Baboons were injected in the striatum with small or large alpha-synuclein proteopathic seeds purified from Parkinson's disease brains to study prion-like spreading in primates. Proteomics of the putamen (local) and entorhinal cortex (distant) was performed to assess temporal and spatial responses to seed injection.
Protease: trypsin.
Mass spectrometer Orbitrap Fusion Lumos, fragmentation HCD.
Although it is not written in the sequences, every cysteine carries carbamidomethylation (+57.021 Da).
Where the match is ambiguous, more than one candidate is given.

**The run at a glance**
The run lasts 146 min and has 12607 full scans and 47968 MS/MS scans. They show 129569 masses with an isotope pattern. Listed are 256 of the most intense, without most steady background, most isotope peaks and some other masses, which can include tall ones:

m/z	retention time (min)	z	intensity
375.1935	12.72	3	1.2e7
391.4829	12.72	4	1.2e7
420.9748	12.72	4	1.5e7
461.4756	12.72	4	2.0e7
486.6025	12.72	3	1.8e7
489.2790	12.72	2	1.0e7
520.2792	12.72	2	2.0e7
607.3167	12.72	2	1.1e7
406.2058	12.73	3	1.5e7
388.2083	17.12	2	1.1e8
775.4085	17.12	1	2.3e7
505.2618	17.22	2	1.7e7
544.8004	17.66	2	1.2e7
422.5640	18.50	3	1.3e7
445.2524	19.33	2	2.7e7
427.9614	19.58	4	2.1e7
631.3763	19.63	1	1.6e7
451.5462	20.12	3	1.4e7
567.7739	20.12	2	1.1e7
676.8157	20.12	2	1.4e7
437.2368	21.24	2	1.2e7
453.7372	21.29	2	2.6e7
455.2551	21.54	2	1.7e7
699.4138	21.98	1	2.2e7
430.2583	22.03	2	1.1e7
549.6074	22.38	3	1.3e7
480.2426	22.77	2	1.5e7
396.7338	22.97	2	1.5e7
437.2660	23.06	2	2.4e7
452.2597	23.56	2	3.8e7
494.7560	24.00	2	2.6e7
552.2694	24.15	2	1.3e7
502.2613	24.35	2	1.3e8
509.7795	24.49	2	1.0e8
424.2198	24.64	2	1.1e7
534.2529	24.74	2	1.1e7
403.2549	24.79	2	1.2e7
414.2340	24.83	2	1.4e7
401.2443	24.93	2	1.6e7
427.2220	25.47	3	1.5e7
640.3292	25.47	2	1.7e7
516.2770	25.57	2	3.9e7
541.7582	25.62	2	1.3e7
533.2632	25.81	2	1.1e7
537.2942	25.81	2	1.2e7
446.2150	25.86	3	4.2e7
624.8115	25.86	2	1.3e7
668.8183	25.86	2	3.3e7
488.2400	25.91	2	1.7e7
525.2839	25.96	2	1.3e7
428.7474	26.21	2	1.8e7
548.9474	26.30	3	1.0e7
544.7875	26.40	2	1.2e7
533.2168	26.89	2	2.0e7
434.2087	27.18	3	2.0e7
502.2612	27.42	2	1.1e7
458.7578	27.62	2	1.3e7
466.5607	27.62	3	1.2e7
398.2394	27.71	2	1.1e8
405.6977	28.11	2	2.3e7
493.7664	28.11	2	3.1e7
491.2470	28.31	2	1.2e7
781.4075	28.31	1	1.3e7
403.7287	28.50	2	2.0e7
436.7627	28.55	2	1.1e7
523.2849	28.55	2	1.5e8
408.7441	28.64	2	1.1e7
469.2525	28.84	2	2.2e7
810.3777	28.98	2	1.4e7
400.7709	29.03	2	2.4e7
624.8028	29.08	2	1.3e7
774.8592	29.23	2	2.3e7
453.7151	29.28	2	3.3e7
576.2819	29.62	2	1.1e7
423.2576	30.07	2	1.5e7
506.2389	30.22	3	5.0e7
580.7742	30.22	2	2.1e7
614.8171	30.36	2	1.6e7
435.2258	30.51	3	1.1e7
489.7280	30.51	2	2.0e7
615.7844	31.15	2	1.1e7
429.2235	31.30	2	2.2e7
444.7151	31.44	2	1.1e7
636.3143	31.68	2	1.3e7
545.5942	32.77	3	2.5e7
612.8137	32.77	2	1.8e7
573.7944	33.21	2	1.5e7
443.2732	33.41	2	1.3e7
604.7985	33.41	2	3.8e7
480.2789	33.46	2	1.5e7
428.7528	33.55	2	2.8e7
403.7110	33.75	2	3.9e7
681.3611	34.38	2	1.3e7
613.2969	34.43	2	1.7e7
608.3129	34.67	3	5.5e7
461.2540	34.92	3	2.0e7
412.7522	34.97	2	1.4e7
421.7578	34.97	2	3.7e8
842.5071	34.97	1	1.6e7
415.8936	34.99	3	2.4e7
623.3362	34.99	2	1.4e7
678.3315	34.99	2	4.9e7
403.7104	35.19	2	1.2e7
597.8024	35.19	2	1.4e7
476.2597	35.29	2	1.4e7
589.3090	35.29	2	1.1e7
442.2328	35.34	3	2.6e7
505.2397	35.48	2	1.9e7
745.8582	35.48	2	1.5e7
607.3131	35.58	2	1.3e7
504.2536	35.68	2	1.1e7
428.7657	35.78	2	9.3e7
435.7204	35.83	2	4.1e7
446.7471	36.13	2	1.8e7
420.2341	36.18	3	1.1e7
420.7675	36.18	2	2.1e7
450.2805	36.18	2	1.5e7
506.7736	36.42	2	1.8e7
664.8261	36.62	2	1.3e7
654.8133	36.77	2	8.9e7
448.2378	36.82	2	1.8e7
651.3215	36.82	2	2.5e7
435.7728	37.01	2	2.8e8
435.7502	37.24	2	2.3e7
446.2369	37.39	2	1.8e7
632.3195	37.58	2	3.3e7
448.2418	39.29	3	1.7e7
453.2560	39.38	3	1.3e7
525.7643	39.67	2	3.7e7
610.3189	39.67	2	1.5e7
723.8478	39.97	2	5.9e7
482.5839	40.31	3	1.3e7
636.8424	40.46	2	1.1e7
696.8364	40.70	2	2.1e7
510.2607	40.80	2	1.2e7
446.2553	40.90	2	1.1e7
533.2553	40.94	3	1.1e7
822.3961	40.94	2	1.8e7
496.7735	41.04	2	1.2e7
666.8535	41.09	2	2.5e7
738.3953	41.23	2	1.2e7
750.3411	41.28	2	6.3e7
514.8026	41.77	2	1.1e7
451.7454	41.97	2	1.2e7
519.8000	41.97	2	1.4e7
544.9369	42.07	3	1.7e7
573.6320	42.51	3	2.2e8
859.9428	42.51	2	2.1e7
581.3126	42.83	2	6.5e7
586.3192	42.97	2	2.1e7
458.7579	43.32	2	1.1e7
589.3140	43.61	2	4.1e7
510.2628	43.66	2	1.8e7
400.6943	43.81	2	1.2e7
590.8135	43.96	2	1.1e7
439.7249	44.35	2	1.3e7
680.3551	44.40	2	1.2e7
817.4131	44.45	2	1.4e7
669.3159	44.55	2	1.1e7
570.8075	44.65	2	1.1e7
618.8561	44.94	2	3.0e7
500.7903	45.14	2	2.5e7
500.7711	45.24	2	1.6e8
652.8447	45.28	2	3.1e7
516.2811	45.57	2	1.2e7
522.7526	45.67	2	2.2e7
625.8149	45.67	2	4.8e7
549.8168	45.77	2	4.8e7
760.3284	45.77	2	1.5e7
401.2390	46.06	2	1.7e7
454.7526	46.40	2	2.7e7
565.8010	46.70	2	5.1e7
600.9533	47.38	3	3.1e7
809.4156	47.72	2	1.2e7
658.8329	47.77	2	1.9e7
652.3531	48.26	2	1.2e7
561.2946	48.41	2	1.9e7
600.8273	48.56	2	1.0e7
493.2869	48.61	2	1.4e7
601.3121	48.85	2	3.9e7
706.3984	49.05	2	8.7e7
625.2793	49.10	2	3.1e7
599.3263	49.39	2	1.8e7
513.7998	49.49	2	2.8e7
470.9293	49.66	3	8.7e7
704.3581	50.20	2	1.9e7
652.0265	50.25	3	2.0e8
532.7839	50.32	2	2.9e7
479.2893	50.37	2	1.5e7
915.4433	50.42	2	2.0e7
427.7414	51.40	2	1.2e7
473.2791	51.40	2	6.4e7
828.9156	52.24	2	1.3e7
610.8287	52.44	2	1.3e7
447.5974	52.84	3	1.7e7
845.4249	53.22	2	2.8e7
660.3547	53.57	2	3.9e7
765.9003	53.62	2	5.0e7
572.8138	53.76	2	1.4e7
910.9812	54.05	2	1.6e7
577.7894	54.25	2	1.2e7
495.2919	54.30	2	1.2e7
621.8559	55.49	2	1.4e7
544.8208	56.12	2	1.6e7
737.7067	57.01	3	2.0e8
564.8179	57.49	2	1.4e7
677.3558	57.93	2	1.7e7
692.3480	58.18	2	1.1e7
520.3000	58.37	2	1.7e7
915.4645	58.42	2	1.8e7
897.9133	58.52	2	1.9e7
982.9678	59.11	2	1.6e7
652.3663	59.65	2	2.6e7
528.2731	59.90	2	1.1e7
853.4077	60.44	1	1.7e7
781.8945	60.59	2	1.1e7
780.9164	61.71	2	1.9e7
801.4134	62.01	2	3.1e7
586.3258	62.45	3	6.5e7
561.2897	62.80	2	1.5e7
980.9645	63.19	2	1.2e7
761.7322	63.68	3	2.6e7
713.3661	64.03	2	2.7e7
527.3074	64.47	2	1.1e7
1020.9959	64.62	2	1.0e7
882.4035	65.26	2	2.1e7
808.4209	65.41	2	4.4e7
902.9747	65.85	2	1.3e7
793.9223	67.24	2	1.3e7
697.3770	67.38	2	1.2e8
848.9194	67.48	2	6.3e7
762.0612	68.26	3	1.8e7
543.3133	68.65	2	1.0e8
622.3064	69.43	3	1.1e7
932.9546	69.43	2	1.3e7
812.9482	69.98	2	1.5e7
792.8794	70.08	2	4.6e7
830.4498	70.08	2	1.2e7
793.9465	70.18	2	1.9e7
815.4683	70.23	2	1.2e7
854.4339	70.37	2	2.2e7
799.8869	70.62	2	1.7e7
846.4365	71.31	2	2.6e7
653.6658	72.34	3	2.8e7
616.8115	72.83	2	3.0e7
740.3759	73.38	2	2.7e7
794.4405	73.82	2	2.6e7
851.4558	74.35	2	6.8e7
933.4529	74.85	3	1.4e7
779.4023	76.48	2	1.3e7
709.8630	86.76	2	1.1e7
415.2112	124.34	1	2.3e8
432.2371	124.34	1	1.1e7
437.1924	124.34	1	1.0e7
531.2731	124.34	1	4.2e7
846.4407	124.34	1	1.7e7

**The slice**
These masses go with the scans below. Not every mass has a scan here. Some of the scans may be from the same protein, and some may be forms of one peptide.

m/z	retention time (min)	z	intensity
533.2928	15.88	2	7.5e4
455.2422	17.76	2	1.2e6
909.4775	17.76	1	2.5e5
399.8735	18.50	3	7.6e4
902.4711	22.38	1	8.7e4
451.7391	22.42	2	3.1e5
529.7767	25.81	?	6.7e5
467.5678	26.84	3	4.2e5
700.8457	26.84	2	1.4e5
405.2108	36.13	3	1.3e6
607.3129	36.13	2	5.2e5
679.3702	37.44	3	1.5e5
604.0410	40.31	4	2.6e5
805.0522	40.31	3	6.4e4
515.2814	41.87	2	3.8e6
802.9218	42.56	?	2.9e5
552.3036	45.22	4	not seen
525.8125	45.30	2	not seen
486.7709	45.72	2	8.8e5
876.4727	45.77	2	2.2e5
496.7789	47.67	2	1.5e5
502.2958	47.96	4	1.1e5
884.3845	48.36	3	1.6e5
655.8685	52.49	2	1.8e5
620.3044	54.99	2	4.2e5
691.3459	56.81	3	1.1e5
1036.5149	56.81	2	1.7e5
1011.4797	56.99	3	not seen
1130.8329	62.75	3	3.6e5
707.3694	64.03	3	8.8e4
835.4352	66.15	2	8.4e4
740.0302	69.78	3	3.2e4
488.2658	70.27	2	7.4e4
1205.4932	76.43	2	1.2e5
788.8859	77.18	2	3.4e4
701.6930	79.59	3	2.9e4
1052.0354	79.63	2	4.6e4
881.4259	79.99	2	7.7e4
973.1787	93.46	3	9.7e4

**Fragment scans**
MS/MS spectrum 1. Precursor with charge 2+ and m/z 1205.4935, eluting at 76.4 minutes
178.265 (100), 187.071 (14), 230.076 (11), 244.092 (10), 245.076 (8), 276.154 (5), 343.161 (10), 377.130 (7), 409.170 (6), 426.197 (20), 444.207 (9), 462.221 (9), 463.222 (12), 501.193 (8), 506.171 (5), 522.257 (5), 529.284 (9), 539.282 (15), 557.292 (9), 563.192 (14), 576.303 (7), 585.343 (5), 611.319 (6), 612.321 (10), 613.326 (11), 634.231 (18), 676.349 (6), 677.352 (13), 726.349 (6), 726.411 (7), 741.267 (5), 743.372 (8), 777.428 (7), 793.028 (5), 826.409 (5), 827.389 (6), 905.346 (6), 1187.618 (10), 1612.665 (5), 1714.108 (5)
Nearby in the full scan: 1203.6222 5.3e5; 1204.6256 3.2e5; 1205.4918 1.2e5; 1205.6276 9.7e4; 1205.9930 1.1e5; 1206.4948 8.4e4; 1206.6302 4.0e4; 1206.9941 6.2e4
Peak identities: none made
Match: no reliable match

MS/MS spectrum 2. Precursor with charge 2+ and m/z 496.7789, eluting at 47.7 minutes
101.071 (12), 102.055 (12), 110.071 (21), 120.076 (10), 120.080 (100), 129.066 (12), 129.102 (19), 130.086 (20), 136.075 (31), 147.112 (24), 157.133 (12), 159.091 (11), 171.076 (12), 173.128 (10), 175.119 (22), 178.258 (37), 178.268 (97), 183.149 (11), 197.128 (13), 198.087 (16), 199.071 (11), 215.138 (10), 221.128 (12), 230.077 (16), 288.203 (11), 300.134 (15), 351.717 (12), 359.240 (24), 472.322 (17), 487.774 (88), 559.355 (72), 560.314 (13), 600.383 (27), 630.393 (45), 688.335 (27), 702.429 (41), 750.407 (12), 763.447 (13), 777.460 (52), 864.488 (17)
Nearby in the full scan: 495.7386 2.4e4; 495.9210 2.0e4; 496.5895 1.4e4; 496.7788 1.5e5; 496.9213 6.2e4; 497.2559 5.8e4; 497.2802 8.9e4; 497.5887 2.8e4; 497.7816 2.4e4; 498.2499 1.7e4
Peak identities: 175.119 (y1), 288.203 (y2), 359.240 (y3), 472.322 (y4), 559.355 (y5), 630.393 (y6), 777.460 (y7), 864.488 (y8), 198.087 (b2-H2O), 199.071 (b2-NH3), 688.335 (b7-NH3), 101.071 (a1), 487.774 (precursor-H2O(2+)), 120.080 (imm F)
Match: QSFASLALR 0.99
From: Ankyrin 3 (ANK3, A0A2I3NH47, Papio anubis)

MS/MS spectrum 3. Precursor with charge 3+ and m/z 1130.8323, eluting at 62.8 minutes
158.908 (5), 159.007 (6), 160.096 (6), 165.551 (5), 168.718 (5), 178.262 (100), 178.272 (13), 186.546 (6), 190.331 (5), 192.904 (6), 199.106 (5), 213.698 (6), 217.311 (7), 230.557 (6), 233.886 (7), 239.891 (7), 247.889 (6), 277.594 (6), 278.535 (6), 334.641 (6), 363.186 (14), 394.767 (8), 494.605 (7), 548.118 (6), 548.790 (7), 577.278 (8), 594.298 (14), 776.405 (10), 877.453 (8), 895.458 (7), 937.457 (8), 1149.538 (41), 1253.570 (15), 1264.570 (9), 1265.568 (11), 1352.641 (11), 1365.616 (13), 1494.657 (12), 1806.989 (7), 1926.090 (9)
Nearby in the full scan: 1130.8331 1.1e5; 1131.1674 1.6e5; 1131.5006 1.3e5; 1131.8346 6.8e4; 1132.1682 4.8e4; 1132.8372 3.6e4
Peak identities: 363.186 (y3), 577.278 (y5), 937.457 (y8), 1149.538 (y10), 1264.570 (y11), 1365.616 (y12), 1494.657 (y13), 594.298 (b7), 895.458 (b10), 1253.570 (b13), 1352.641 (b14), 776.405 (b9-H2O), 877.453 (b10-H2O), 1265.568 (y11 isotope)
Match: ASAGHAVSITQDDVGADDWETDPDFVNDVSEK 0.90
From: Src substrate cortactin (CTTN, A0A8I5R0Y8, Papio anubis)

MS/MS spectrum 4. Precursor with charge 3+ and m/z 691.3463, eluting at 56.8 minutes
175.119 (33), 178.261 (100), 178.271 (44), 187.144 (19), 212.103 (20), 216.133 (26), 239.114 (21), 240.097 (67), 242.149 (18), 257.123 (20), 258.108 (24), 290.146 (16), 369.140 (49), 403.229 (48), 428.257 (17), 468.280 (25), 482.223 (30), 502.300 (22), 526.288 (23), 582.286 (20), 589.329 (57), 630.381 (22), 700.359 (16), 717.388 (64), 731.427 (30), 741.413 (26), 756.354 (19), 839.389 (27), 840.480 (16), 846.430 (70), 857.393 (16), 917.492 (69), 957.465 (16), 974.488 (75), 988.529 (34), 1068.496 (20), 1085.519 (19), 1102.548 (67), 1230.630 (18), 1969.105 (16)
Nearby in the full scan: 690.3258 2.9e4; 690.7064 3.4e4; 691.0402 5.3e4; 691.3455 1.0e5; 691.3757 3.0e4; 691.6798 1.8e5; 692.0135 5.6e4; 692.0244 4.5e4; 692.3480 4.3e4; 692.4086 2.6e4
Peak identities: 175.119 (y1), 290.146 (y2), 403.229 (y3), 502.300 (y4), 589.329 (y5), 717.388 (y6), 846.430 (y7), 974.488 (y8), 1102.548 (y9), 258.108 (b2), 756.354 (b6), 857.393 (b7), 700.359 (y6-NH3), 957.465 (y8-NH3), 1085.519 (y9-NH3), 240.097 (b2-H2O), 369.140 (b3-H2O), 482.223 (b4-H2O), 839.389 (b7-H2O), 242.149 (int(LQ)), 257.123 (int(QQ))
Match: EQELQQTLQQEQSVLDR 0.99
From: Plectin (PLEC, A0A8I5N612, Papio anubis)

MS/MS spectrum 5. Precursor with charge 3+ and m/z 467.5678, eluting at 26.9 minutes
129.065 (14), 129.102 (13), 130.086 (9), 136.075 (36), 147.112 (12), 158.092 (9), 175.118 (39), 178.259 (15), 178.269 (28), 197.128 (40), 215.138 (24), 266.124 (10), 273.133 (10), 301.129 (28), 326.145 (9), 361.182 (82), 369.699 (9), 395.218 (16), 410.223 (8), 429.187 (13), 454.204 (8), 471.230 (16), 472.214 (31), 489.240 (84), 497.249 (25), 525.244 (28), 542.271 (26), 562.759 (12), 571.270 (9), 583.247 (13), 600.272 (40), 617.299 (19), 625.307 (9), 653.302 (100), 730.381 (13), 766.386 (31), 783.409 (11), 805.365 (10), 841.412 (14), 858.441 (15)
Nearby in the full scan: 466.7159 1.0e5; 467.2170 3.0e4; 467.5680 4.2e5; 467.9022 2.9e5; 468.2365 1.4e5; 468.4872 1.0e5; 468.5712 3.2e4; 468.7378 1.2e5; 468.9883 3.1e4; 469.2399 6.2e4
Peak identities: 175.118 (y1), 361.182 (y3), 489.240 (y4), 617.299 (y5), 730.381 (y6), 858.441 (y7), 158.092 (y1-NH3), 471.230 (y4-H2O), 472.214 (y4-NH3), 600.272 (y5-NH3), 841.412 (y7-NH3), 571.270 (y9-NH3(2+)), 525.244 (b4-H2O), 653.302 (b5-H2O), 766.386 (b6-H2O), 215.138 (a2), 266.124 (int(HQ)), 273.133 (int(YH-CO)), 301.129 (int(YH)), 429.187 (int(YHQ)), 542.271 (int(LYHQ)), 136.075 (imm Y)
Match: ELYHQLQQGER 0.99
From: Plectin (PLEC, A0A8I5N612, Papio anubis)

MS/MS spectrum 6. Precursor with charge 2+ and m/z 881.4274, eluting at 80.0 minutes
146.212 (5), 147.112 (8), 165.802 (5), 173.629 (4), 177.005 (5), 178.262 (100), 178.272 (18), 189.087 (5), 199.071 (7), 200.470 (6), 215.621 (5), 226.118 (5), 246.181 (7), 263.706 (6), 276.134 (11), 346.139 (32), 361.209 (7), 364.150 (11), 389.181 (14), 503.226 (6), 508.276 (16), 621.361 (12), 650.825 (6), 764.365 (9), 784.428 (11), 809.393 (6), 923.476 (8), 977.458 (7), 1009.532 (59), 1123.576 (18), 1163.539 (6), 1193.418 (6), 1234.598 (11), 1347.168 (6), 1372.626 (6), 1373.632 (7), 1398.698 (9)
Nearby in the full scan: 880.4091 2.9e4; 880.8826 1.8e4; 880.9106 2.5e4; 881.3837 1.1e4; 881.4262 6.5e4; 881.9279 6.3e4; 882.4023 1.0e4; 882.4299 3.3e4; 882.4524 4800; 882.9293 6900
Peak identities: 147.112 (y1), 246.181 (y2), 361.209 (y3), 508.276 (y4), 621.361 (y5), 784.428 (y6), 1009.532 (y8), 1123.576 (y9), 1398.698 (y11), 364.150 (b3), 1234.598 (y10-NH3), 199.071 (b2-H2O), 346.139 (b3-H2O), 189.087 (a2), 226.118 (int(PQ)), 276.134 (int(FQ)), 389.181 (int(PQY)), 503.226 (int(NPQY)), 764.365 (int(PQYIFD))
Match: DTFFQNPQYIFDVK 0.99
From: Calpain-5 (CAPN5, A0A096N342, Papio anubis)

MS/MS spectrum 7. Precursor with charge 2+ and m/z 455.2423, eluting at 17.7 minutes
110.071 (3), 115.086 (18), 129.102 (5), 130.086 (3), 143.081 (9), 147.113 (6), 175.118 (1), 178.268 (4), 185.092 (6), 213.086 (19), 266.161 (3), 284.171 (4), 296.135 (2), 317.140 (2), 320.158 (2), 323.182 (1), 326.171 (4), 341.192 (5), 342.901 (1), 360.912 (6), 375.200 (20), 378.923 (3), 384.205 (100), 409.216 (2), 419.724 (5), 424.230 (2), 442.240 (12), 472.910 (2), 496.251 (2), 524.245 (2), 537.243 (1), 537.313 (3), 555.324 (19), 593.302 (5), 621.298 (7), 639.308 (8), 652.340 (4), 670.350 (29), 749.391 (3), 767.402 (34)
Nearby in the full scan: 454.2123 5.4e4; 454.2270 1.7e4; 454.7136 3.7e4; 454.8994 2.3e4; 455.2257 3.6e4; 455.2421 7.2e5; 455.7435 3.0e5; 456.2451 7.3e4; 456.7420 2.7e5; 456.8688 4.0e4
Peak identities: 147.113 (y1), 284.171 (y2), 341.192 (y3), 442.240 (y4), 555.324 (y5), 670.350 (y6), 767.402 (y7), 384.205 (y7(2+)), 419.724 (y8(2+)), 143.081 (b2), 129.102 (y1-H2O), 130.086 (y1-NH3), 266.161 (y2-H2O), 323.182 (y3-H2O), 424.230 (y4-H2O), 537.313 (y5-H2O), 652.340 (y6-H2O), 749.391 (y7-H2O), 375.200 (y7-H2O(2+)), 115.086 (a2), 185.092 (int(PD-CO)), 213.086 (int(PD)), 296.135 (int(TGH)), 326.171 (int(PDI)), 409.216 (int(ITGH)), 621.298 (int(PDITGH)), 110.071 (imm H)
Match: AAPDITGHK 0.99
From: Neuroplastin (NPTN, A0A096NMN6, Papio anubis)

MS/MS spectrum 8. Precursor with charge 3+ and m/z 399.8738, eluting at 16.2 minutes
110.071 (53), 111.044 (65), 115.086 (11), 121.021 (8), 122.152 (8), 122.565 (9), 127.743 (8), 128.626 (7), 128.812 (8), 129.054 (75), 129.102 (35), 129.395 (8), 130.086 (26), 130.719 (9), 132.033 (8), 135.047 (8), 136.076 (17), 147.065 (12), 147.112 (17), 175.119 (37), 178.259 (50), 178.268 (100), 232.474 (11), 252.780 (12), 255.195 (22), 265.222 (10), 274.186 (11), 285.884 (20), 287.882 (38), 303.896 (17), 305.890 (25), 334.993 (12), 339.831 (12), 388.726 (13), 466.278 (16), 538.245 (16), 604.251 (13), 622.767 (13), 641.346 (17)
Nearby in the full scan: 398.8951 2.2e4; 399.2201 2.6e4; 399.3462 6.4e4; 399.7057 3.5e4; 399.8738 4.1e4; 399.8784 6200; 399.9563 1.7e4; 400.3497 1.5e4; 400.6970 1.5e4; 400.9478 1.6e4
Peak identities: none made
Match: unassigned

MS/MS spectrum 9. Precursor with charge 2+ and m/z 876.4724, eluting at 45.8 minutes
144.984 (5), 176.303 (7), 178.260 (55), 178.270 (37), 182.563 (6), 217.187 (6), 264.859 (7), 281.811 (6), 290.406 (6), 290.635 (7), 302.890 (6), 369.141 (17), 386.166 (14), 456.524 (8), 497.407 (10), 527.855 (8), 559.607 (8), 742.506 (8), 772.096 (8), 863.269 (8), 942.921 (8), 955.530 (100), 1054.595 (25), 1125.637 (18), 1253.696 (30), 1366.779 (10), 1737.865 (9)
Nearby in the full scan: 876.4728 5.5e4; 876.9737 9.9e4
Peak identities: 955.530 (y9), 1054.595 (y10), 1125.637 (y11), 1253.696 (y12), 1366.779 (y13), 386.166 (b3), 369.141 (b3-NH3)
Match: QEQIQAVPLANSQAVR 0.90
From: Plectin (PLEC, A0A8I5N612, Papio anubis)

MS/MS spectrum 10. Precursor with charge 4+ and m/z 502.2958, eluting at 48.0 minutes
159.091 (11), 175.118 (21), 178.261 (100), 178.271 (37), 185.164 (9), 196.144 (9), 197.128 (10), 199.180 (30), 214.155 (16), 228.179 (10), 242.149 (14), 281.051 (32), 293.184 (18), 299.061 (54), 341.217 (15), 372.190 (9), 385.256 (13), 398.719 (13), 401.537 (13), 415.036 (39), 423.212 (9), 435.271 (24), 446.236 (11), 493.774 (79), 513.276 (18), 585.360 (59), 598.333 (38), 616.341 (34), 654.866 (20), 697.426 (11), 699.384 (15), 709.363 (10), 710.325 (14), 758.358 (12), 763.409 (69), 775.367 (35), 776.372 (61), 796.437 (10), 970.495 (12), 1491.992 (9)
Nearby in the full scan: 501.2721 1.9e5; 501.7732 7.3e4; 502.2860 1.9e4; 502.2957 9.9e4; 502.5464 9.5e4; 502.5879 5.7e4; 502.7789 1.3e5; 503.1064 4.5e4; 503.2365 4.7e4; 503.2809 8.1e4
Peak identities: 585.360 (y5), 293.184 (y5(2+)), 513.276 (b4), 970.495 (b8), 654.866 (b11(2+))
Match: LRNELQTDKPIIPLVEK 0.90
From: Sugar phosphate phosphatase (ARMT1, A0A2I3N2A5, Papio anubis)

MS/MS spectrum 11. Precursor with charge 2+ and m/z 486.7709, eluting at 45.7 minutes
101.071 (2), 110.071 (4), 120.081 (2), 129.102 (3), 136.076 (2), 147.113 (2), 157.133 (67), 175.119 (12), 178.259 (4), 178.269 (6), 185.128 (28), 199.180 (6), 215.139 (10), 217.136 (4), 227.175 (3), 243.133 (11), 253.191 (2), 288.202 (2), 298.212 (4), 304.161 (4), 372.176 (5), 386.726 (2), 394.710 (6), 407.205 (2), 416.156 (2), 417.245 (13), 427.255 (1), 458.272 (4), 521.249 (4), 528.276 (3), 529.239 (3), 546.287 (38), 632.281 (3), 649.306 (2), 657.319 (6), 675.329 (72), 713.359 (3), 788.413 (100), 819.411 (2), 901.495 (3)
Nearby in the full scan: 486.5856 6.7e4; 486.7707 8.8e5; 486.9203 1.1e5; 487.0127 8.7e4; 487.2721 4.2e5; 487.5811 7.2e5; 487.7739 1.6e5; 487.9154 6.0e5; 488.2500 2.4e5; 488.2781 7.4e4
Peak identities: 175.119 (y1), 304.161 (y2), 417.245 (y3), 546.287 (y4), 675.329 (y5), 788.413 (y6), 394.710 (y6(2+)), 901.495 (y7), 185.128 (b2), 298.212 (b3), 427.255 (b4), 528.276 (y4-H2O), 657.319 (y5-H2O), 157.133 (a2), 199.180 (int(LL-CO)), 215.139 (int(LE-CO)), 227.175 (int(LL)), 243.133 (int(LE)), 372.176 (int(LEE))
Match: ALLEEIER 0.98
From: Plectin (PLEC, A0A8I5N612, Papio anubis)
Likely co-fragmented peptide: LDYHIAVQNMTR (3+, m/z 487.58): 407.205 (y3), 521.249 (y4), 529.239 (b4), 649.306 (y5), 713.359 (b6), 819.411 (y7)

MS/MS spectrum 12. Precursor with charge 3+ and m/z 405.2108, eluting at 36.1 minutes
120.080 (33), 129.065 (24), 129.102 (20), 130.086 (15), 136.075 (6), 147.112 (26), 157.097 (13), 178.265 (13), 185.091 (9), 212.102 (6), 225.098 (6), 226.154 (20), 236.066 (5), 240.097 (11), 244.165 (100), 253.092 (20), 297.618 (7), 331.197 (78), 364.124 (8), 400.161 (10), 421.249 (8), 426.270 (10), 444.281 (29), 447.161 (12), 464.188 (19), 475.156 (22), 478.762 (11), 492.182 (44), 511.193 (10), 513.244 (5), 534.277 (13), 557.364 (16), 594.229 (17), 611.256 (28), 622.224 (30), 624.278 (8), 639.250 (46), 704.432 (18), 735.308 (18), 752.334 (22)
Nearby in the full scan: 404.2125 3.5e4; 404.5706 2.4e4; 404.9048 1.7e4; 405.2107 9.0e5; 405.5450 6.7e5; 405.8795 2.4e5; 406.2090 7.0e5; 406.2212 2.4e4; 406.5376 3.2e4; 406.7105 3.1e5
Peak identities: 147.112 (y1), 244.165 (y2), 331.197 (y3), 444.281 (y4), 557.364 (y5), 704.432 (y6), 421.249 (y7(2+)), 478.762 (y8(2+)), 129.102 (y1-H2O), 130.086 (y1-NH3), 226.154 (y2-H2O), 157.097 (y3-H2O(2+)), 426.270 (y4-H2O), 534.277 (y9-NH3(2+)), 240.097 (b2-H2O), 492.182 (b4-H2O), 639.250 (b5-H2O), 752.334 (b6-H2O), 185.091 (int(SP)), 225.098 (int(DH-CO)), 253.092 (int(DH)), 400.161 (int(DHF)), 513.244 (int(DHFL)), 120.080 (imm F)
Match: EQDHFLISPK 0.99
From: Adducin 2 (ADD2, A0A096N0H9, Papio anubis)

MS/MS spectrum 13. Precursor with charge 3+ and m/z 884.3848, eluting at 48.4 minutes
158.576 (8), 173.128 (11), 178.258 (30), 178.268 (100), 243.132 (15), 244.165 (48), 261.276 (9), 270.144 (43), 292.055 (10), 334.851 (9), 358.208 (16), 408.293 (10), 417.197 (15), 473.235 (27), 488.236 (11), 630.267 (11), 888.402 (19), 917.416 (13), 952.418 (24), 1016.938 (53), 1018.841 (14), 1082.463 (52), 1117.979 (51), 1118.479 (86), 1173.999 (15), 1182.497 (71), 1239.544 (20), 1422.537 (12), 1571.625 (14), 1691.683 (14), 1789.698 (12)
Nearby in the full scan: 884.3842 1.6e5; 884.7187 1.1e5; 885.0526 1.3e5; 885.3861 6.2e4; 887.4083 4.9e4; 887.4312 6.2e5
Peak identities: 244.165 (y2), 358.208 (y3), 473.235 (y4), 917.416 (y8), 952.418 (y16(2+)), 1016.938 (y17(2+)), 1082.463 (y18(2+)), 1117.979 (y19(2+)), 1182.497 (y20(2+)), 417.197 (b4), 488.236 (b5), 270.144 (b3-H2O), 243.132 (int(IE)), 1118.479 (y19(2+) isotope)
Match: SSIEAMEESDRPCEISEIDDNPK 0.90
From: Opalin (OPALIN, A0A8I5NAC4, Papio anubis)

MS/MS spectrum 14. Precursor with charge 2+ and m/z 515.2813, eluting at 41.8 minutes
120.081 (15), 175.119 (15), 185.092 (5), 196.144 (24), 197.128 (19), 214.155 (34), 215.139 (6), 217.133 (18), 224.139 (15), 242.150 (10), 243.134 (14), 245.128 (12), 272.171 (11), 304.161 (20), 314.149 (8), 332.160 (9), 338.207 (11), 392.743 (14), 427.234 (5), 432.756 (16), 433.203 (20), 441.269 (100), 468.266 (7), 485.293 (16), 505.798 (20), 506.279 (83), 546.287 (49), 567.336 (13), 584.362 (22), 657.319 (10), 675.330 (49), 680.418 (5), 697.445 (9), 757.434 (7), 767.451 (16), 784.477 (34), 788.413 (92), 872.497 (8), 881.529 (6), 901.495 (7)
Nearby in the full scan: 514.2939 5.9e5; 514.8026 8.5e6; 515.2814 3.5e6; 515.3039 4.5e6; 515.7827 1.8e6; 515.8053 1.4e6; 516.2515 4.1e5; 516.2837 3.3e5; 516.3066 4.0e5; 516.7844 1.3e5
Peak identities: 175.119 (y1), 304.161 (y2), 433.203 (y3), 546.287 (y4), 675.330 (y5), 788.413 (y6), 901.495 (y7), 242.150 (b2), 657.319 (y5-H2O), 224.139 (b2-H2O), 338.207 (b3-NH3), 214.155 (a2), 506.279 (precursor-H2O(2+)), 215.139 (int(LE-CO)), 243.134 (int(LE))
Match: QILELEER 0.90
From: Vimentin (INA, A0A096P6G7, Papio anubis)

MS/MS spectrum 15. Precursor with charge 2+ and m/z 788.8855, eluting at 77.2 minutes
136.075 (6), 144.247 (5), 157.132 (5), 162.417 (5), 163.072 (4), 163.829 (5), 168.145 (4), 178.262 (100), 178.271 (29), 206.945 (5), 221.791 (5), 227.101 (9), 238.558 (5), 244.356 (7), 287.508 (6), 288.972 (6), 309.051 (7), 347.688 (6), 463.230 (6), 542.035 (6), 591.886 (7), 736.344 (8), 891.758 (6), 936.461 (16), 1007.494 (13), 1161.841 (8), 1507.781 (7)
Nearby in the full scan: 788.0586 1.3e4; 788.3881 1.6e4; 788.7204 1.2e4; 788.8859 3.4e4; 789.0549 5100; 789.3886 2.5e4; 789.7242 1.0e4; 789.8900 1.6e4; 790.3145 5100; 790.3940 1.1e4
Peak identities: 463.230 (y4), 736.344 (y6), 936.461 (y8), 1007.494 (y9)
Match: [Acetyl]-TSPEIASLSWGQMK 0.90
From: Mth938 domain-containing protein (AAMDC, A0A2I3LV88, Papio anubis)

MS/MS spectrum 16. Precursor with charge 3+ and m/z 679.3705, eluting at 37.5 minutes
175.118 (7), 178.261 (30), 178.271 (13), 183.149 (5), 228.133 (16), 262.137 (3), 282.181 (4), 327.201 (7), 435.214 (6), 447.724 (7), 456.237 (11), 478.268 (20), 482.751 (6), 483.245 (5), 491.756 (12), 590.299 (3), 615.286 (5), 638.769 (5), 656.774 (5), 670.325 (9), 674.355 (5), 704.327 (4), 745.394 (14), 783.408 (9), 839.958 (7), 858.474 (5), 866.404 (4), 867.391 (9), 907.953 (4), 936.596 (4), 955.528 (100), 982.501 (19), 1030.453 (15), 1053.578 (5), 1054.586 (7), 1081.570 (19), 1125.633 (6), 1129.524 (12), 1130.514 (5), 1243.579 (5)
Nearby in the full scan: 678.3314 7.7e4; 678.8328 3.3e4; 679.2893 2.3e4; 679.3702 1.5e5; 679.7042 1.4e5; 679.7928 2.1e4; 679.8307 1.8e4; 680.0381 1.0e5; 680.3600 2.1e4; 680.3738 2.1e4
Relative to scan 9, this peptide measures about 284.16 Da heavier. Shared peaks include that scan's y9 and y11. Moved by the same mass: that scan's b3 to 670.325 (b5 here).
Peak identities: 175.118 (y1), 674.355 (y6), 745.394 (y7), 858.474 (y8), 955.528 (y9), 478.268 (y9(2+)), 1125.633 (y11), 670.325 (b5), 783.408 (b6), 456.237 (b7(2+)), 982.501 (b8), 491.756 (b8(2+)), 1081.570 (b9), 447.724 (b7-NH3(2+)), 482.751 (b8-H2O(2+)), 483.245 (b8-NH3(2+)), 1053.578 (a9), 282.181 (int(PLA))
Match: QRQEQIQAVPLANSQAVR 0.99
From: Plectin (PLEC, A0A8I5N612, Papio anubis)

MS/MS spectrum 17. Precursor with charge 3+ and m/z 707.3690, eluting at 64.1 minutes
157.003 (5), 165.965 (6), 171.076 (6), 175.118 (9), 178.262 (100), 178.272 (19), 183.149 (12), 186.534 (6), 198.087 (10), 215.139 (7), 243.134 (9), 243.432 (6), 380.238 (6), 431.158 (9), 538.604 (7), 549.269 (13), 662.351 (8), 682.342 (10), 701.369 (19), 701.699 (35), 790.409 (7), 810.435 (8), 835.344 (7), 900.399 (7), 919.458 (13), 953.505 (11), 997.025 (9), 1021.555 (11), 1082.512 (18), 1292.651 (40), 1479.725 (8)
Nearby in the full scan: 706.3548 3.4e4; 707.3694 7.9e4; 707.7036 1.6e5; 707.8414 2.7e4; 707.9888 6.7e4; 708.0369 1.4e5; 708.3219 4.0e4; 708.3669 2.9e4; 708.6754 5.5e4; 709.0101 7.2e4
Peak identities: 549.269 (y4), 662.351 (y5), 790.409 (y6), 919.458 (y7), 1082.512 (y8), 1292.651 (y10), 198.087 (b2-H2O), 682.342 (b6-H2O), 810.435 (b7-H2O), 1021.555 (b9-NH3), 701.369 (precursor-H2O(3+)), 215.139 (int(LE-CO)), 243.134 (int(LE)), 701.699 (precursor-H2O(3+) isotope)
Match: QSLEELKPIYEQICEIK 0.90
From: DIRAS family GTPase 2 (DIRAS2, A0A096NE98, Papio anubis)

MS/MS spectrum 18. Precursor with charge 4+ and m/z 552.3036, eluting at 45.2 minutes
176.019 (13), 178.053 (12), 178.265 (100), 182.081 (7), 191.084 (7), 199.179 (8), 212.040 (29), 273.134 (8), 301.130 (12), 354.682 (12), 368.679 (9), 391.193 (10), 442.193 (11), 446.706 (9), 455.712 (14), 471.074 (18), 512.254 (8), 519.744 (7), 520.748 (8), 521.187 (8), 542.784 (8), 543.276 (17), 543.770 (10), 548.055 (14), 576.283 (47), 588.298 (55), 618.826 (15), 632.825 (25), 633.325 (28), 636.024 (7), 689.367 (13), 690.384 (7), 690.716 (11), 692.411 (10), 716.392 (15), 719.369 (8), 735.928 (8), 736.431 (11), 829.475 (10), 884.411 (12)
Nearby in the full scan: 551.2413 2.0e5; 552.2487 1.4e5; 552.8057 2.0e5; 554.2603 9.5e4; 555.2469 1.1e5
Peak identities: 588.298 (y5), 716.392 (y6), 829.475 (y7), 692.411 (y13(2+)), 735.928 (y14(2+)), 636.024 (y18(3+)), 690.384 (y19(3+)), 301.130 (b2), 368.679 (b6(2+)), 455.712 (b8(2+)), 512.254 (b9(2+)), 576.283 (b11(2+)), 632.825 (b12(2+)), 689.367 (b13(2+)), 446.706 (b8-H2O(2+)), 273.134 (a2), 442.193 (int(PTNE)), 633.325 (b12(2+) isotope), 690.716 (y19(3+) isotope), 736.431 (y14(2+) isotope)
Match: HYLQGHSSIAGLLLKPTNEK 0.99
From: Plectin (PLEC, A0A8I5N612, Papio anubis)

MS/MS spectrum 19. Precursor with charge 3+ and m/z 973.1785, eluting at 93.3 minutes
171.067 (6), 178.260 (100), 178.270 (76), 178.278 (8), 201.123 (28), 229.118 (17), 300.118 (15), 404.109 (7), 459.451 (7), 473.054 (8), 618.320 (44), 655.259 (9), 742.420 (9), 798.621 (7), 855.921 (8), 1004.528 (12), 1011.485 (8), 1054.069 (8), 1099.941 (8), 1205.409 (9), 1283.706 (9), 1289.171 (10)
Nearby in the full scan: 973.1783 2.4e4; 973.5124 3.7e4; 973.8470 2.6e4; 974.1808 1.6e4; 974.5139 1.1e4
Peak identities: 618.320 (y6), 855.921 (y17(2+)), 1004.528 (y20(2+)), 1054.069 (y21(2+)), 229.118 (b2), 201.123 (a2), 300.118 (int(PSD))
Match: DLLPSDVAVALLEAQAGTGHIIDPSTSAR 0.60
From: Plectin (PLEC, A0A8I5N612, Papio anubis), if the peptide is right

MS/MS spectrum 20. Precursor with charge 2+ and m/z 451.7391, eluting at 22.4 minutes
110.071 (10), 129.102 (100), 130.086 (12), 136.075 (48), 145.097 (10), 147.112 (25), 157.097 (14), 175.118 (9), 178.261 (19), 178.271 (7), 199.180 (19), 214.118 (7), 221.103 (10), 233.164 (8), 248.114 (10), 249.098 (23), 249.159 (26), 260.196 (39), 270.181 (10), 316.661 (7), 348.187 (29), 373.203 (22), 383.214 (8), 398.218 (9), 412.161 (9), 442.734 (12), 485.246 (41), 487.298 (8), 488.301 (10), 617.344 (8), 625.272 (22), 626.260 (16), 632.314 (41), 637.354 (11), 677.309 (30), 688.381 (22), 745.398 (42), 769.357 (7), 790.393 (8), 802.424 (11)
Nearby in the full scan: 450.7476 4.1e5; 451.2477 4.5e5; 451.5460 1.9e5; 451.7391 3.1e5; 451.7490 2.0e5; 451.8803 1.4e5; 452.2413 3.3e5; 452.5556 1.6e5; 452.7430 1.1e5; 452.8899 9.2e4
Peak identities: 147.112 (y1), 260.196 (y2), 637.354 (y5), 129.102 (y1-H2O), 130.086 (y1-NH3), 248.114 (b2-H2O), 249.098 (b2-NH3), 412.161 (b3-NH3), 625.272 (b5-H2O), 626.260 (b5-NH3), 442.734 (precursor-H2O(2+)), 110.071 (imm H), 136.075 (imm Y)
Match: QHYVDLK 0.98
From: Nucleoside diphosphate kinase (NME2, A0A096P4M5, Papio anubis)

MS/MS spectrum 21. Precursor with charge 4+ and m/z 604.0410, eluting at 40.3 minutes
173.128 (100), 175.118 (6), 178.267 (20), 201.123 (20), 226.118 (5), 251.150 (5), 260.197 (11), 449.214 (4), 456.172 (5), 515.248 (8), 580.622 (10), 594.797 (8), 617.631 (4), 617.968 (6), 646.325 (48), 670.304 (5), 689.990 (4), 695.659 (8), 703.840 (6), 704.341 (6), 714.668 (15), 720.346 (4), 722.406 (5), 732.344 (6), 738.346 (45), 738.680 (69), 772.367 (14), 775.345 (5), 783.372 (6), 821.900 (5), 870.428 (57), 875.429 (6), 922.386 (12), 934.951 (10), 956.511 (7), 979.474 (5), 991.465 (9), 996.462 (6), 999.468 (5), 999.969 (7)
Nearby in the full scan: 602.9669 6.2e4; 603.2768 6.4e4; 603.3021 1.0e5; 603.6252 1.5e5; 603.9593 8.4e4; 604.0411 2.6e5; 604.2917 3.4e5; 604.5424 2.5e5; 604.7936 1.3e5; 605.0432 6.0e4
Peak identities: 175.118 (y1), 875.429 (y7), 646.325 (y10(2+)), 703.840 (y11(2+)), 772.367 (y12(2+)), 515.248 (y12(3+)), 821.900 (y13(2+)), 580.622 (y14(3+)), 934.951 (y15(2+)), 999.468 (y16(2+)), 695.659 (y17(3+)), 714.668 (y18(3+)), 738.346 (y19(3+)), 201.123 (b2), 173.128 (a2), 449.214 (int(PVHD)), 704.341 (y11(2+) isotope), 738.680 (y19(3+) isotope), 999.969 (y16(2+) isotope)
Match: TVAGSEEPVHDPYRPTIEMER 0.99
From: Opalin (OPALIN, A0A8I5NAC4, Papio anubis)

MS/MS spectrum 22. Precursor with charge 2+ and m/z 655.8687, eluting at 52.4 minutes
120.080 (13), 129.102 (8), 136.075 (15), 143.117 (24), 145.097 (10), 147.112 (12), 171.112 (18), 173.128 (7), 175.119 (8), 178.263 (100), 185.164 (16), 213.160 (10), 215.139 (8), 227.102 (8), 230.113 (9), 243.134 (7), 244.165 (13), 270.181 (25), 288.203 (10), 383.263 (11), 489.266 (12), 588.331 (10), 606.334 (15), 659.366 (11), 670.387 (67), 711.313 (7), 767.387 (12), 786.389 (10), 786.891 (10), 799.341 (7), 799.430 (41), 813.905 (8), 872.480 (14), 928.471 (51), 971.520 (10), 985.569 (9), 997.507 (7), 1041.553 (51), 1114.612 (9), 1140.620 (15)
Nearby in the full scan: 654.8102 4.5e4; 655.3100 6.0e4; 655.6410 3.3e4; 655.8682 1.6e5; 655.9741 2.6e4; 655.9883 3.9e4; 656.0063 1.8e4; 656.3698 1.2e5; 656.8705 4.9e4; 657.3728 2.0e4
Peak identities: 175.119 (y1), 288.203 (y2), 670.387 (y6), 799.430 (y7), 928.471 (y8), 1041.553 (y9), 1140.620 (y10), 171.112 (b2), 270.181 (b3), 383.263 (b4), 143.117 (a2), 185.164 (int(VL-CO)), 213.160 (int(VL)), 215.139 (int(LE-CO)), 227.102 (int(EP)), 243.134 (int(LE))
Match: AVVLEEPVGELR 0.99
From: Phosphoribosylformylglycinamidine synthase (PFAS, A0A096P2U2, Papio anubis)

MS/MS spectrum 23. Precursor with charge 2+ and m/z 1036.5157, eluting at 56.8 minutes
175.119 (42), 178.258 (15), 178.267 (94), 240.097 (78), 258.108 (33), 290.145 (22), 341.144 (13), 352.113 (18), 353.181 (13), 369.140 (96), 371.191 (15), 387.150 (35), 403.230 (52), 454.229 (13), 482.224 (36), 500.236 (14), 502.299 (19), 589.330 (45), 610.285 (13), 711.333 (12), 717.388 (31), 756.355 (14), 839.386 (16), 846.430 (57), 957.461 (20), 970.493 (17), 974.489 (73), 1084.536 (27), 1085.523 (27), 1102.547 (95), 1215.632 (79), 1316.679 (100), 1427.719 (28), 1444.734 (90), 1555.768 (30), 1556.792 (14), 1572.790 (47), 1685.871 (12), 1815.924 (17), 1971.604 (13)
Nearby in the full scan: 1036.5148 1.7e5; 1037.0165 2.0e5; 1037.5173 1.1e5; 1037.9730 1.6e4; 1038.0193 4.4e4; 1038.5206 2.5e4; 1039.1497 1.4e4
Same neutral mass as scan 4, in a different charge state and at about the same time. The peaks in common include that scan's y2, y3, y4, y5, y6, y7, y8 and y9.
Peak identities: 175.119 (y1), 290.145 (y2), 403.230 (y3), 502.299 (y4), 589.330 (y5), 717.388 (y6), 846.430 (y7), 974.489 (y8), 1102.547 (y9), 1215.632 (y10), 1316.679 (y11), 1444.734 (y12), 1572.790 (y13), 1685.871 (y14), 258.108 (b2), 387.150 (b3), 500.236 (b4), 756.355 (b6), 957.461 (y8-NH3), 1084.536 (y9-H2O), 1085.523 (y9-NH3), 1427.719 (y12-NH3), 1555.768 (y13-NH3), 240.097 (b2-H2O), 369.140 (b3-H2O), 482.224 (b4-H2O), 610.285 (b5-H2O), 839.386 (b7-H2O), 353.181 (int(QEL-H2O)), 371.191 (int(QEL))
Match: EQELQQTLQQEQSVLDR 0.99
From: Plectin (PLEC, A0A8I5N612, Papio anubis)

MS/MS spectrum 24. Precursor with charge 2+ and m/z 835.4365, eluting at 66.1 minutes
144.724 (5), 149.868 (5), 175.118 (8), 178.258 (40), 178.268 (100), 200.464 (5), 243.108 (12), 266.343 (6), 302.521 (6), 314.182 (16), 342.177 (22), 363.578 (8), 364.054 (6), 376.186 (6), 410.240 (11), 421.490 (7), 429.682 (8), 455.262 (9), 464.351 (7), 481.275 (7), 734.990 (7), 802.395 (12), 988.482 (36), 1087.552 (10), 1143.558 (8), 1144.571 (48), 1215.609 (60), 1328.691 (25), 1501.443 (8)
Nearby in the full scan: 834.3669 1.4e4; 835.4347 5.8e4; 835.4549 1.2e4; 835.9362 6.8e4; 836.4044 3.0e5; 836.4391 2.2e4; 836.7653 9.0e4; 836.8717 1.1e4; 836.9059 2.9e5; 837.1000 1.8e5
Peak identities: 175.118 (y1), 988.482 (y8), 1087.552 (y9), 1144.571 (y10), 1215.609 (y11), 1328.691 (y12), 243.108 (b3), 342.177 (b4), 455.262 (b5), 314.182 (a4)
Match: GANVIAGVWLEEAGQR 0.99
From: Plectin (PLEC, A0A8I5N612, Papio anubis)

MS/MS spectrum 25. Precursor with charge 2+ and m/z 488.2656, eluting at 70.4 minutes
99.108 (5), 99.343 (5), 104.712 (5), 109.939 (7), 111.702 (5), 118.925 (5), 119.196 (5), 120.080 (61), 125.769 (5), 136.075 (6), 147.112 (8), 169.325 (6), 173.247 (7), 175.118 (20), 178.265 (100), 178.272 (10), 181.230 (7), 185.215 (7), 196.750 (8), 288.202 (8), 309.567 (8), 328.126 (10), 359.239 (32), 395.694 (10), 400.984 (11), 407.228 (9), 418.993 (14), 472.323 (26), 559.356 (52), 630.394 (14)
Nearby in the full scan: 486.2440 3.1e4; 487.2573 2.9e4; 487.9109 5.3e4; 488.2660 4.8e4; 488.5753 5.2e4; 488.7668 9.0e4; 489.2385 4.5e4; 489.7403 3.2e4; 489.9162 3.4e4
Relative to scan 2, this peptide measures about 17.03 Da lighter. The peaks in common include that scan's y1, y2, y3, y4, y5 and y6.
Peak identities: 175.118 (y1), 288.202 (y2), 359.239 (y3), 472.323 (y4), 559.356 (y5), 630.394 (y6), 328.126 (b3-H2O), 120.080 (imm F)
Match: [Gln->pyro-Glu]-QSFASLALR 0.99
From: Ankyrin 3 (ANK3, A0A2I3NH47, Papio anubis)

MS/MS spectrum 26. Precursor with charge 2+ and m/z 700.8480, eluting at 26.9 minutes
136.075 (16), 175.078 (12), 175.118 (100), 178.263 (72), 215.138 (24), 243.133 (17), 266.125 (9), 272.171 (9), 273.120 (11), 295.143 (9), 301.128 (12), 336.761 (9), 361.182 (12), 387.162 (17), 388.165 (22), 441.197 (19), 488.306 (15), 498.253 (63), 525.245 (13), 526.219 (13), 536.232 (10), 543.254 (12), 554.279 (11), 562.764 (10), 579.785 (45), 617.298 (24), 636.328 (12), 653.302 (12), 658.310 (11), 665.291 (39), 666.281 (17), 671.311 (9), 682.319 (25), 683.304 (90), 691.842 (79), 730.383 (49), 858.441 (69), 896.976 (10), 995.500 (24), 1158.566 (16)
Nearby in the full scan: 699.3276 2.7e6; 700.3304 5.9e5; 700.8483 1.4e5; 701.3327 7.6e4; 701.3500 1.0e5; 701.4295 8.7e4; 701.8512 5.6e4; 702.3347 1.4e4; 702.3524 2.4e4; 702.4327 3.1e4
Same neutral mass as scan 5, at another charge and at about the same time. Shared peaks include scan 5's y1, y3, y5, y6 and y7.
Peak identities: 175.118 (y1), 361.182 (y3), 617.298 (y5), 730.383 (y6), 858.441 (y7), 995.500 (y8), 498.253 (y8(2+)), 1158.566 (y9), 579.785 (y9(2+)), 636.328 (y10(2+)), 243.133 (b2), 543.254 (b4), 671.311 (b5), 525.245 (b4-H2O), 653.302 (b5-H2O), 215.138 (a2), 691.842 (precursor-H2O(2+)), 266.125 (int(HQ)), 301.128 (int(YH)), 136.075 (imm Y)
Match: ELYHQLQQGER 0.99
From: Plectin (PLEC, A0A8I5N612, Papio anubis)

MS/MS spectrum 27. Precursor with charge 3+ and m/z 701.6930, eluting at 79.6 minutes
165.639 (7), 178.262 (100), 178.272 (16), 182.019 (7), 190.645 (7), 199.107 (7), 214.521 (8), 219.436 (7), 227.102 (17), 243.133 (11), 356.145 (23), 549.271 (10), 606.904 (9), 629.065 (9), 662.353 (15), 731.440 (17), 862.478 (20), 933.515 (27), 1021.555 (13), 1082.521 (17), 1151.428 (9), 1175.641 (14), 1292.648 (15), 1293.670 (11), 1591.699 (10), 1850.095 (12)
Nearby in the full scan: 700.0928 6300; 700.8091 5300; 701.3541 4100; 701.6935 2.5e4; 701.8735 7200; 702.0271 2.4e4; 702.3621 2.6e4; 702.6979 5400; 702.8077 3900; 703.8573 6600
Compared with scan 17, this peptide measures about 17.03 Da lighter. Recurring here: scan 17's y4, y5, y8 and y10.
Peak identities: 549.271 (y4), 662.353 (y5), 1082.521 (y8), 1292.648 (y10), 1021.555 (b9)
Match: [Gln->pyro-Glu]-QSLEELKPIYEQICEIK 0.90
From: DIRAS family GTPase 2 (DIRAS2, A0A096NE98, Papio anubis)

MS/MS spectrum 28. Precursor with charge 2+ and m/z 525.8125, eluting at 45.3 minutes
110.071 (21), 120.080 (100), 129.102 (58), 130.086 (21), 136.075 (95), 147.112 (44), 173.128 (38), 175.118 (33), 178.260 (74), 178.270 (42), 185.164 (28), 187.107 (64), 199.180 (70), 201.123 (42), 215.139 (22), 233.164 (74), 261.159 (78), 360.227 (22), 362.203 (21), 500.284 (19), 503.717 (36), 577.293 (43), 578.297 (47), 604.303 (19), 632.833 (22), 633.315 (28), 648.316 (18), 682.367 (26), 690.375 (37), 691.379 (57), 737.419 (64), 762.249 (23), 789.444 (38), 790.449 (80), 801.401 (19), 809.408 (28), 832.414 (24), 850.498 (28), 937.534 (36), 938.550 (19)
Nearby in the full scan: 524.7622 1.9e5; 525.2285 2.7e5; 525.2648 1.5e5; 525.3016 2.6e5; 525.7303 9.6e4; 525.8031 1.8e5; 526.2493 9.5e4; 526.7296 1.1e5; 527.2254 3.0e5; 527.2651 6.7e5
Peak identities: 147.112 (y1), 737.419 (y6), 850.498 (y7), 937.534 (y8), 201.123 (b2), 129.102 (y1-H2O), 130.086 (y1-NH3), 173.128 (a2), 136.075 (imm Y)
Match: LSIYDALKK 0.98
From: Plectin (PLEC, A0A8I5N612, Papio anubis)

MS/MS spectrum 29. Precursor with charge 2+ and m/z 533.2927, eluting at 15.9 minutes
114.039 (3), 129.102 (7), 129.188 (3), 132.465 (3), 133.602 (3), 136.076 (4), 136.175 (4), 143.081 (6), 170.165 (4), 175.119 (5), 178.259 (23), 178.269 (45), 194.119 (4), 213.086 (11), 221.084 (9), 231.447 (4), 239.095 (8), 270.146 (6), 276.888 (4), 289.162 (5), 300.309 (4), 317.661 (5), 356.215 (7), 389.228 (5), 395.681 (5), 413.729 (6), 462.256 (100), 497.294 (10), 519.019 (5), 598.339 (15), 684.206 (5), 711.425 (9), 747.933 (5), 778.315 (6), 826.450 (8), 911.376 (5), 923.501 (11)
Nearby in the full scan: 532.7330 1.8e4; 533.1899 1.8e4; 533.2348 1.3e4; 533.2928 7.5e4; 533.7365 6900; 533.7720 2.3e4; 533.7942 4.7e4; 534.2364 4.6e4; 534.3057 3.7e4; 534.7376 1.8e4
Against scan 7, the neutral mass is about 156.10 Da heavier. Shared peaks include scan 7's b2. Shifted by that mass: that scan's y3 to 497.294 (y4 here), y4 to 598.339 (y5 here), y5 to 711.425 (y6 here), y6 to 826.450 (y7 here), y7 to 923.501 (y8 here).
Peak identities: 175.119 (y1), 497.294 (y4), 598.339 (y5), 711.425 (y6), 356.215 (y6(2+)), 826.450 (y7), 413.729 (y7(2+)), 923.501 (y8), 462.256 (y8(2+)), 143.081 (b2), 213.086 (int(PD))
Match: AAPDITGHKR 0.99
From: Neuroplastin (NPTN, A0A096NMN6, Papio anubis)

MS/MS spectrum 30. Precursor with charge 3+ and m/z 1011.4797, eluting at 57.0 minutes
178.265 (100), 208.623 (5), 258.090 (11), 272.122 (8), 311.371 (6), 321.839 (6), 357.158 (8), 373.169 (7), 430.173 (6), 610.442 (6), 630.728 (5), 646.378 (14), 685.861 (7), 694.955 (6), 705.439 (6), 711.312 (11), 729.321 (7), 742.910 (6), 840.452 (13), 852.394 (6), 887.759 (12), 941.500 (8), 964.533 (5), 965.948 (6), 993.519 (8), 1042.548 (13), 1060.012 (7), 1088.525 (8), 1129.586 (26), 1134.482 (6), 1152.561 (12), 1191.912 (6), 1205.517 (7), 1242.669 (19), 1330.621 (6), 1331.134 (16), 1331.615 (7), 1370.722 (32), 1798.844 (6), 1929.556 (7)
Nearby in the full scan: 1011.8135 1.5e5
Peak identities: 646.378 (y6), 840.452 (y8), 941.500 (y9), 1042.548 (y10), 1129.586 (y11), 1242.669 (y12), 1370.722 (y14), 685.861 (y14(2+)), 1060.012 (y21(2+)), 1088.525 (y22(2+)), 1152.561 (y24(2+)), 1330.621 (y27(2+)), 272.122 (b3), 373.169 (b4), 729.321 (b7), 1134.482 (b12), 1205.517 (b13), 711.312 (b7-H2O), 258.090 (int(PC)), 357.158 (int(PCV)), 1331.134 (y27(2+) isotope)
Match: VGDTPCVGAGGYADNDIGAISTTGHGESILK 0.90
From: Isoaspartyl peptidase/L-asparaginase (ASRGL1, A0A096NDC5, Papio anubis)

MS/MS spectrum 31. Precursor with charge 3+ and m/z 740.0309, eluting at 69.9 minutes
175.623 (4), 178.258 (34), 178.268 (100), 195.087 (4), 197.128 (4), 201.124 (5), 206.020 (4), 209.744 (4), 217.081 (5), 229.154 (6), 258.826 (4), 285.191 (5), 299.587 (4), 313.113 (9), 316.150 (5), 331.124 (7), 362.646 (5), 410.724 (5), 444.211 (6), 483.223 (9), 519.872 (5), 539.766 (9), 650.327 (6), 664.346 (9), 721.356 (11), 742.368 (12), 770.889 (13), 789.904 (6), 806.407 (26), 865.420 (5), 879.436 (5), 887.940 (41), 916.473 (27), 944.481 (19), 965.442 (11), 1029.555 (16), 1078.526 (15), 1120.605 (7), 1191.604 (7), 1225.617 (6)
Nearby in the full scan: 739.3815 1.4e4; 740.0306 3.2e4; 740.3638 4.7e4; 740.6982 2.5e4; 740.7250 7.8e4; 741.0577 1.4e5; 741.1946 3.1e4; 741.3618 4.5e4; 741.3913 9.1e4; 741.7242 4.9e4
Peak identities: 410.724 (y7(2+)), 721.356 (y12(2+)), 770.889 (y13(2+)), 806.407 (y14(2+)), 887.940 (y15(2+)), 944.481 (y16(2+)), 331.124 (b3), 444.211 (b4), 313.113 (b3-H2O)
Match: DSQLYAVDYETLTRPFSGR 0.90
From: Mitochondrial ribosomal protein S34 (MRPS34, A0A096NKW9, Papio anubis)

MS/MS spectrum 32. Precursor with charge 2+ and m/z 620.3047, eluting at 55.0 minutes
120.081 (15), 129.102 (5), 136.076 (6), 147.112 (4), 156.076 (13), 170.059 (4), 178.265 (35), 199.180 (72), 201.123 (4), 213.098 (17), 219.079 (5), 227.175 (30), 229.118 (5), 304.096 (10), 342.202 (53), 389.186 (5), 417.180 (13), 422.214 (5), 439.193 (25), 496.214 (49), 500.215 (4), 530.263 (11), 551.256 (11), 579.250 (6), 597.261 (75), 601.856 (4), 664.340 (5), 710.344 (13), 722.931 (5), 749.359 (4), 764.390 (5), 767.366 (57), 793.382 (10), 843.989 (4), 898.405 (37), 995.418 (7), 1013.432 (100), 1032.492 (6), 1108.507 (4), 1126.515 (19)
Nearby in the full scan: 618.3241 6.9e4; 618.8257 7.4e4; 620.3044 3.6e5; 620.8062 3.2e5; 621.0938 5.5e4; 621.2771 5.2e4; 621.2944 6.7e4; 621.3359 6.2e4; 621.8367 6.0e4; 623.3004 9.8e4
Peak identities: 156.076 (y1), 213.098 (y2), 439.193 (y4), 496.214 (y5), 597.261 (y6), 710.344 (y7), 767.366 (y8), 898.405 (y9), 1013.432 (y10), 1126.515 (y11), 227.175 (b2), 342.202 (b3), 530.263 (b5), 579.250 (y6-H2O), 749.359 (y8-H2O), 995.418 (y10-H2O), 1108.507 (y11-H2O), 199.180 (a2), 201.123 (int(LD-CO)), 229.118 (int(LD)), 304.096 (int(DMG)), 417.180 (int(LDMG))
Match: ILDMGITGPEGH 0.99
From: Dihydropyrimidinase-related protein 1 (CRMP1, A0A2I3MUP5, Papio anubis)

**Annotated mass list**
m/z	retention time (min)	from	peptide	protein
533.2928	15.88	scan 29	AAPDITGHKR	NPTN
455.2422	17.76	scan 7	AAPDITGHK	NPTN
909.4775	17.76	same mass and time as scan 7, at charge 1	AAPDITGHK	NPTN
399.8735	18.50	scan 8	unassigned	-
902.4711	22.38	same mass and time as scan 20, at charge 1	QHYVDLK	NME2
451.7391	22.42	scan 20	QHYVDLK	NME2
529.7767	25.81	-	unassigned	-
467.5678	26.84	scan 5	ELYHQLQQGER	PLEC
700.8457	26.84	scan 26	ELYHQLQQGER	PLEC
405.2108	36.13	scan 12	EQDHFLISPK	ADD2
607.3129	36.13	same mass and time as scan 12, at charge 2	EQDHFLISPK	ADD2
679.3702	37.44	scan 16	QRQEQIQAVPLANSQAVR	PLEC
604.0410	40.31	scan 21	TVAGSEEPVHDPYRPTIEMER	OPALIN
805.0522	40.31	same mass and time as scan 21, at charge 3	TVAGSEEPVHDPYRPTIEMER	OPALIN
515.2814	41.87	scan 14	QILELEER	INA
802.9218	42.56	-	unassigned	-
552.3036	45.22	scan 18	HYLQGHSSIAGLLLKPTNEK	PLEC
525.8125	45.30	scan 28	LSIYDALKK	PLEC
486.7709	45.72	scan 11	ALLEEIER	PLEC
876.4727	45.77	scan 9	QEQIQAVPLANSQAVR	PLEC
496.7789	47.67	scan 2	QSFASLALR	ANK3
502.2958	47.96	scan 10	LRNELQTDKPIIPLVEK	ARMT1
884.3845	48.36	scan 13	SSIEAMEESDRPCEISEIDDNPK	OPALIN
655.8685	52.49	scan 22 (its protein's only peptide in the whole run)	AVVLEEPVGELR	PFAS (rests on one peptide)
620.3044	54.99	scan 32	ILDMGITGPEGH	CRMP1
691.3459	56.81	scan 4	EQELQQTLQQEQSVLDR	PLEC
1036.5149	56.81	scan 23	EQELQQTLQQEQSVLDR	PLEC
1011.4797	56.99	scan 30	VGDTPCVGAGGYADNDIGAISTTGHGESILK	ASRGL1
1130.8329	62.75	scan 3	ASAGHAVSITQDDVGADDWETDPDFVNDVSEK	CTTN
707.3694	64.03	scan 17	QSLEELKPIYEQICEIK	DIRAS2
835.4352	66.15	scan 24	GANVIAGVWLEEAGQR	PLEC
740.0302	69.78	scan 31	DSQLYAVDYETLTRPFSGR	MRPS34
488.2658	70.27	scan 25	[Gln->pyro-Glu]-QSFASLALR	ANK3
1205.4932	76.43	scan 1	unassigned	-
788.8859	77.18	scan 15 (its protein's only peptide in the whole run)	[Acetyl]-TSPEIASLSWGQMK	AAMDC (rests on one peptide)
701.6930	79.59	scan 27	[Gln->pyro-Glu]-QSLEELKPIYEQICEIK	DIRAS2
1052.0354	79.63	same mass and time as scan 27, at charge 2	[Gln->pyro-Glu]-QSLEELKPIYEQICEIK	DIRAS2
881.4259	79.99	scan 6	DTFFQNPQYIFDVK	CAPN5
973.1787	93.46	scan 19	DLLPSDVAVALLEAQAGTGHIIDPSTSAR (uncertain)	PLEC, if the peptide is right

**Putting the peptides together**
- Scans 4, 5, 9, 11, 16, 18, 23, 24, 26 and 28: 8 peptides of Plectin (PLEC, A0A8I5N612, Papio anubis). These scans cover residues 1347-1364, 1372-1379, 2181-2197, 2809-2828, 3114-3124 and 3141-3165 of its 4666 residues. Scan 19 may belong here too.
- Scans 7 and 29: 2 peptides of Neuroplastin (NPTN, A0A096NMN6, Papio anubis). These scans cover residues 236-245 of its 398 residues.
- Scans 13 and 21: 2 peptides of Opalin (OPALIN, A0A8I5NAC4, Papio anubis). These scans cover residues 68-90 and 117-137 of its 151 residues.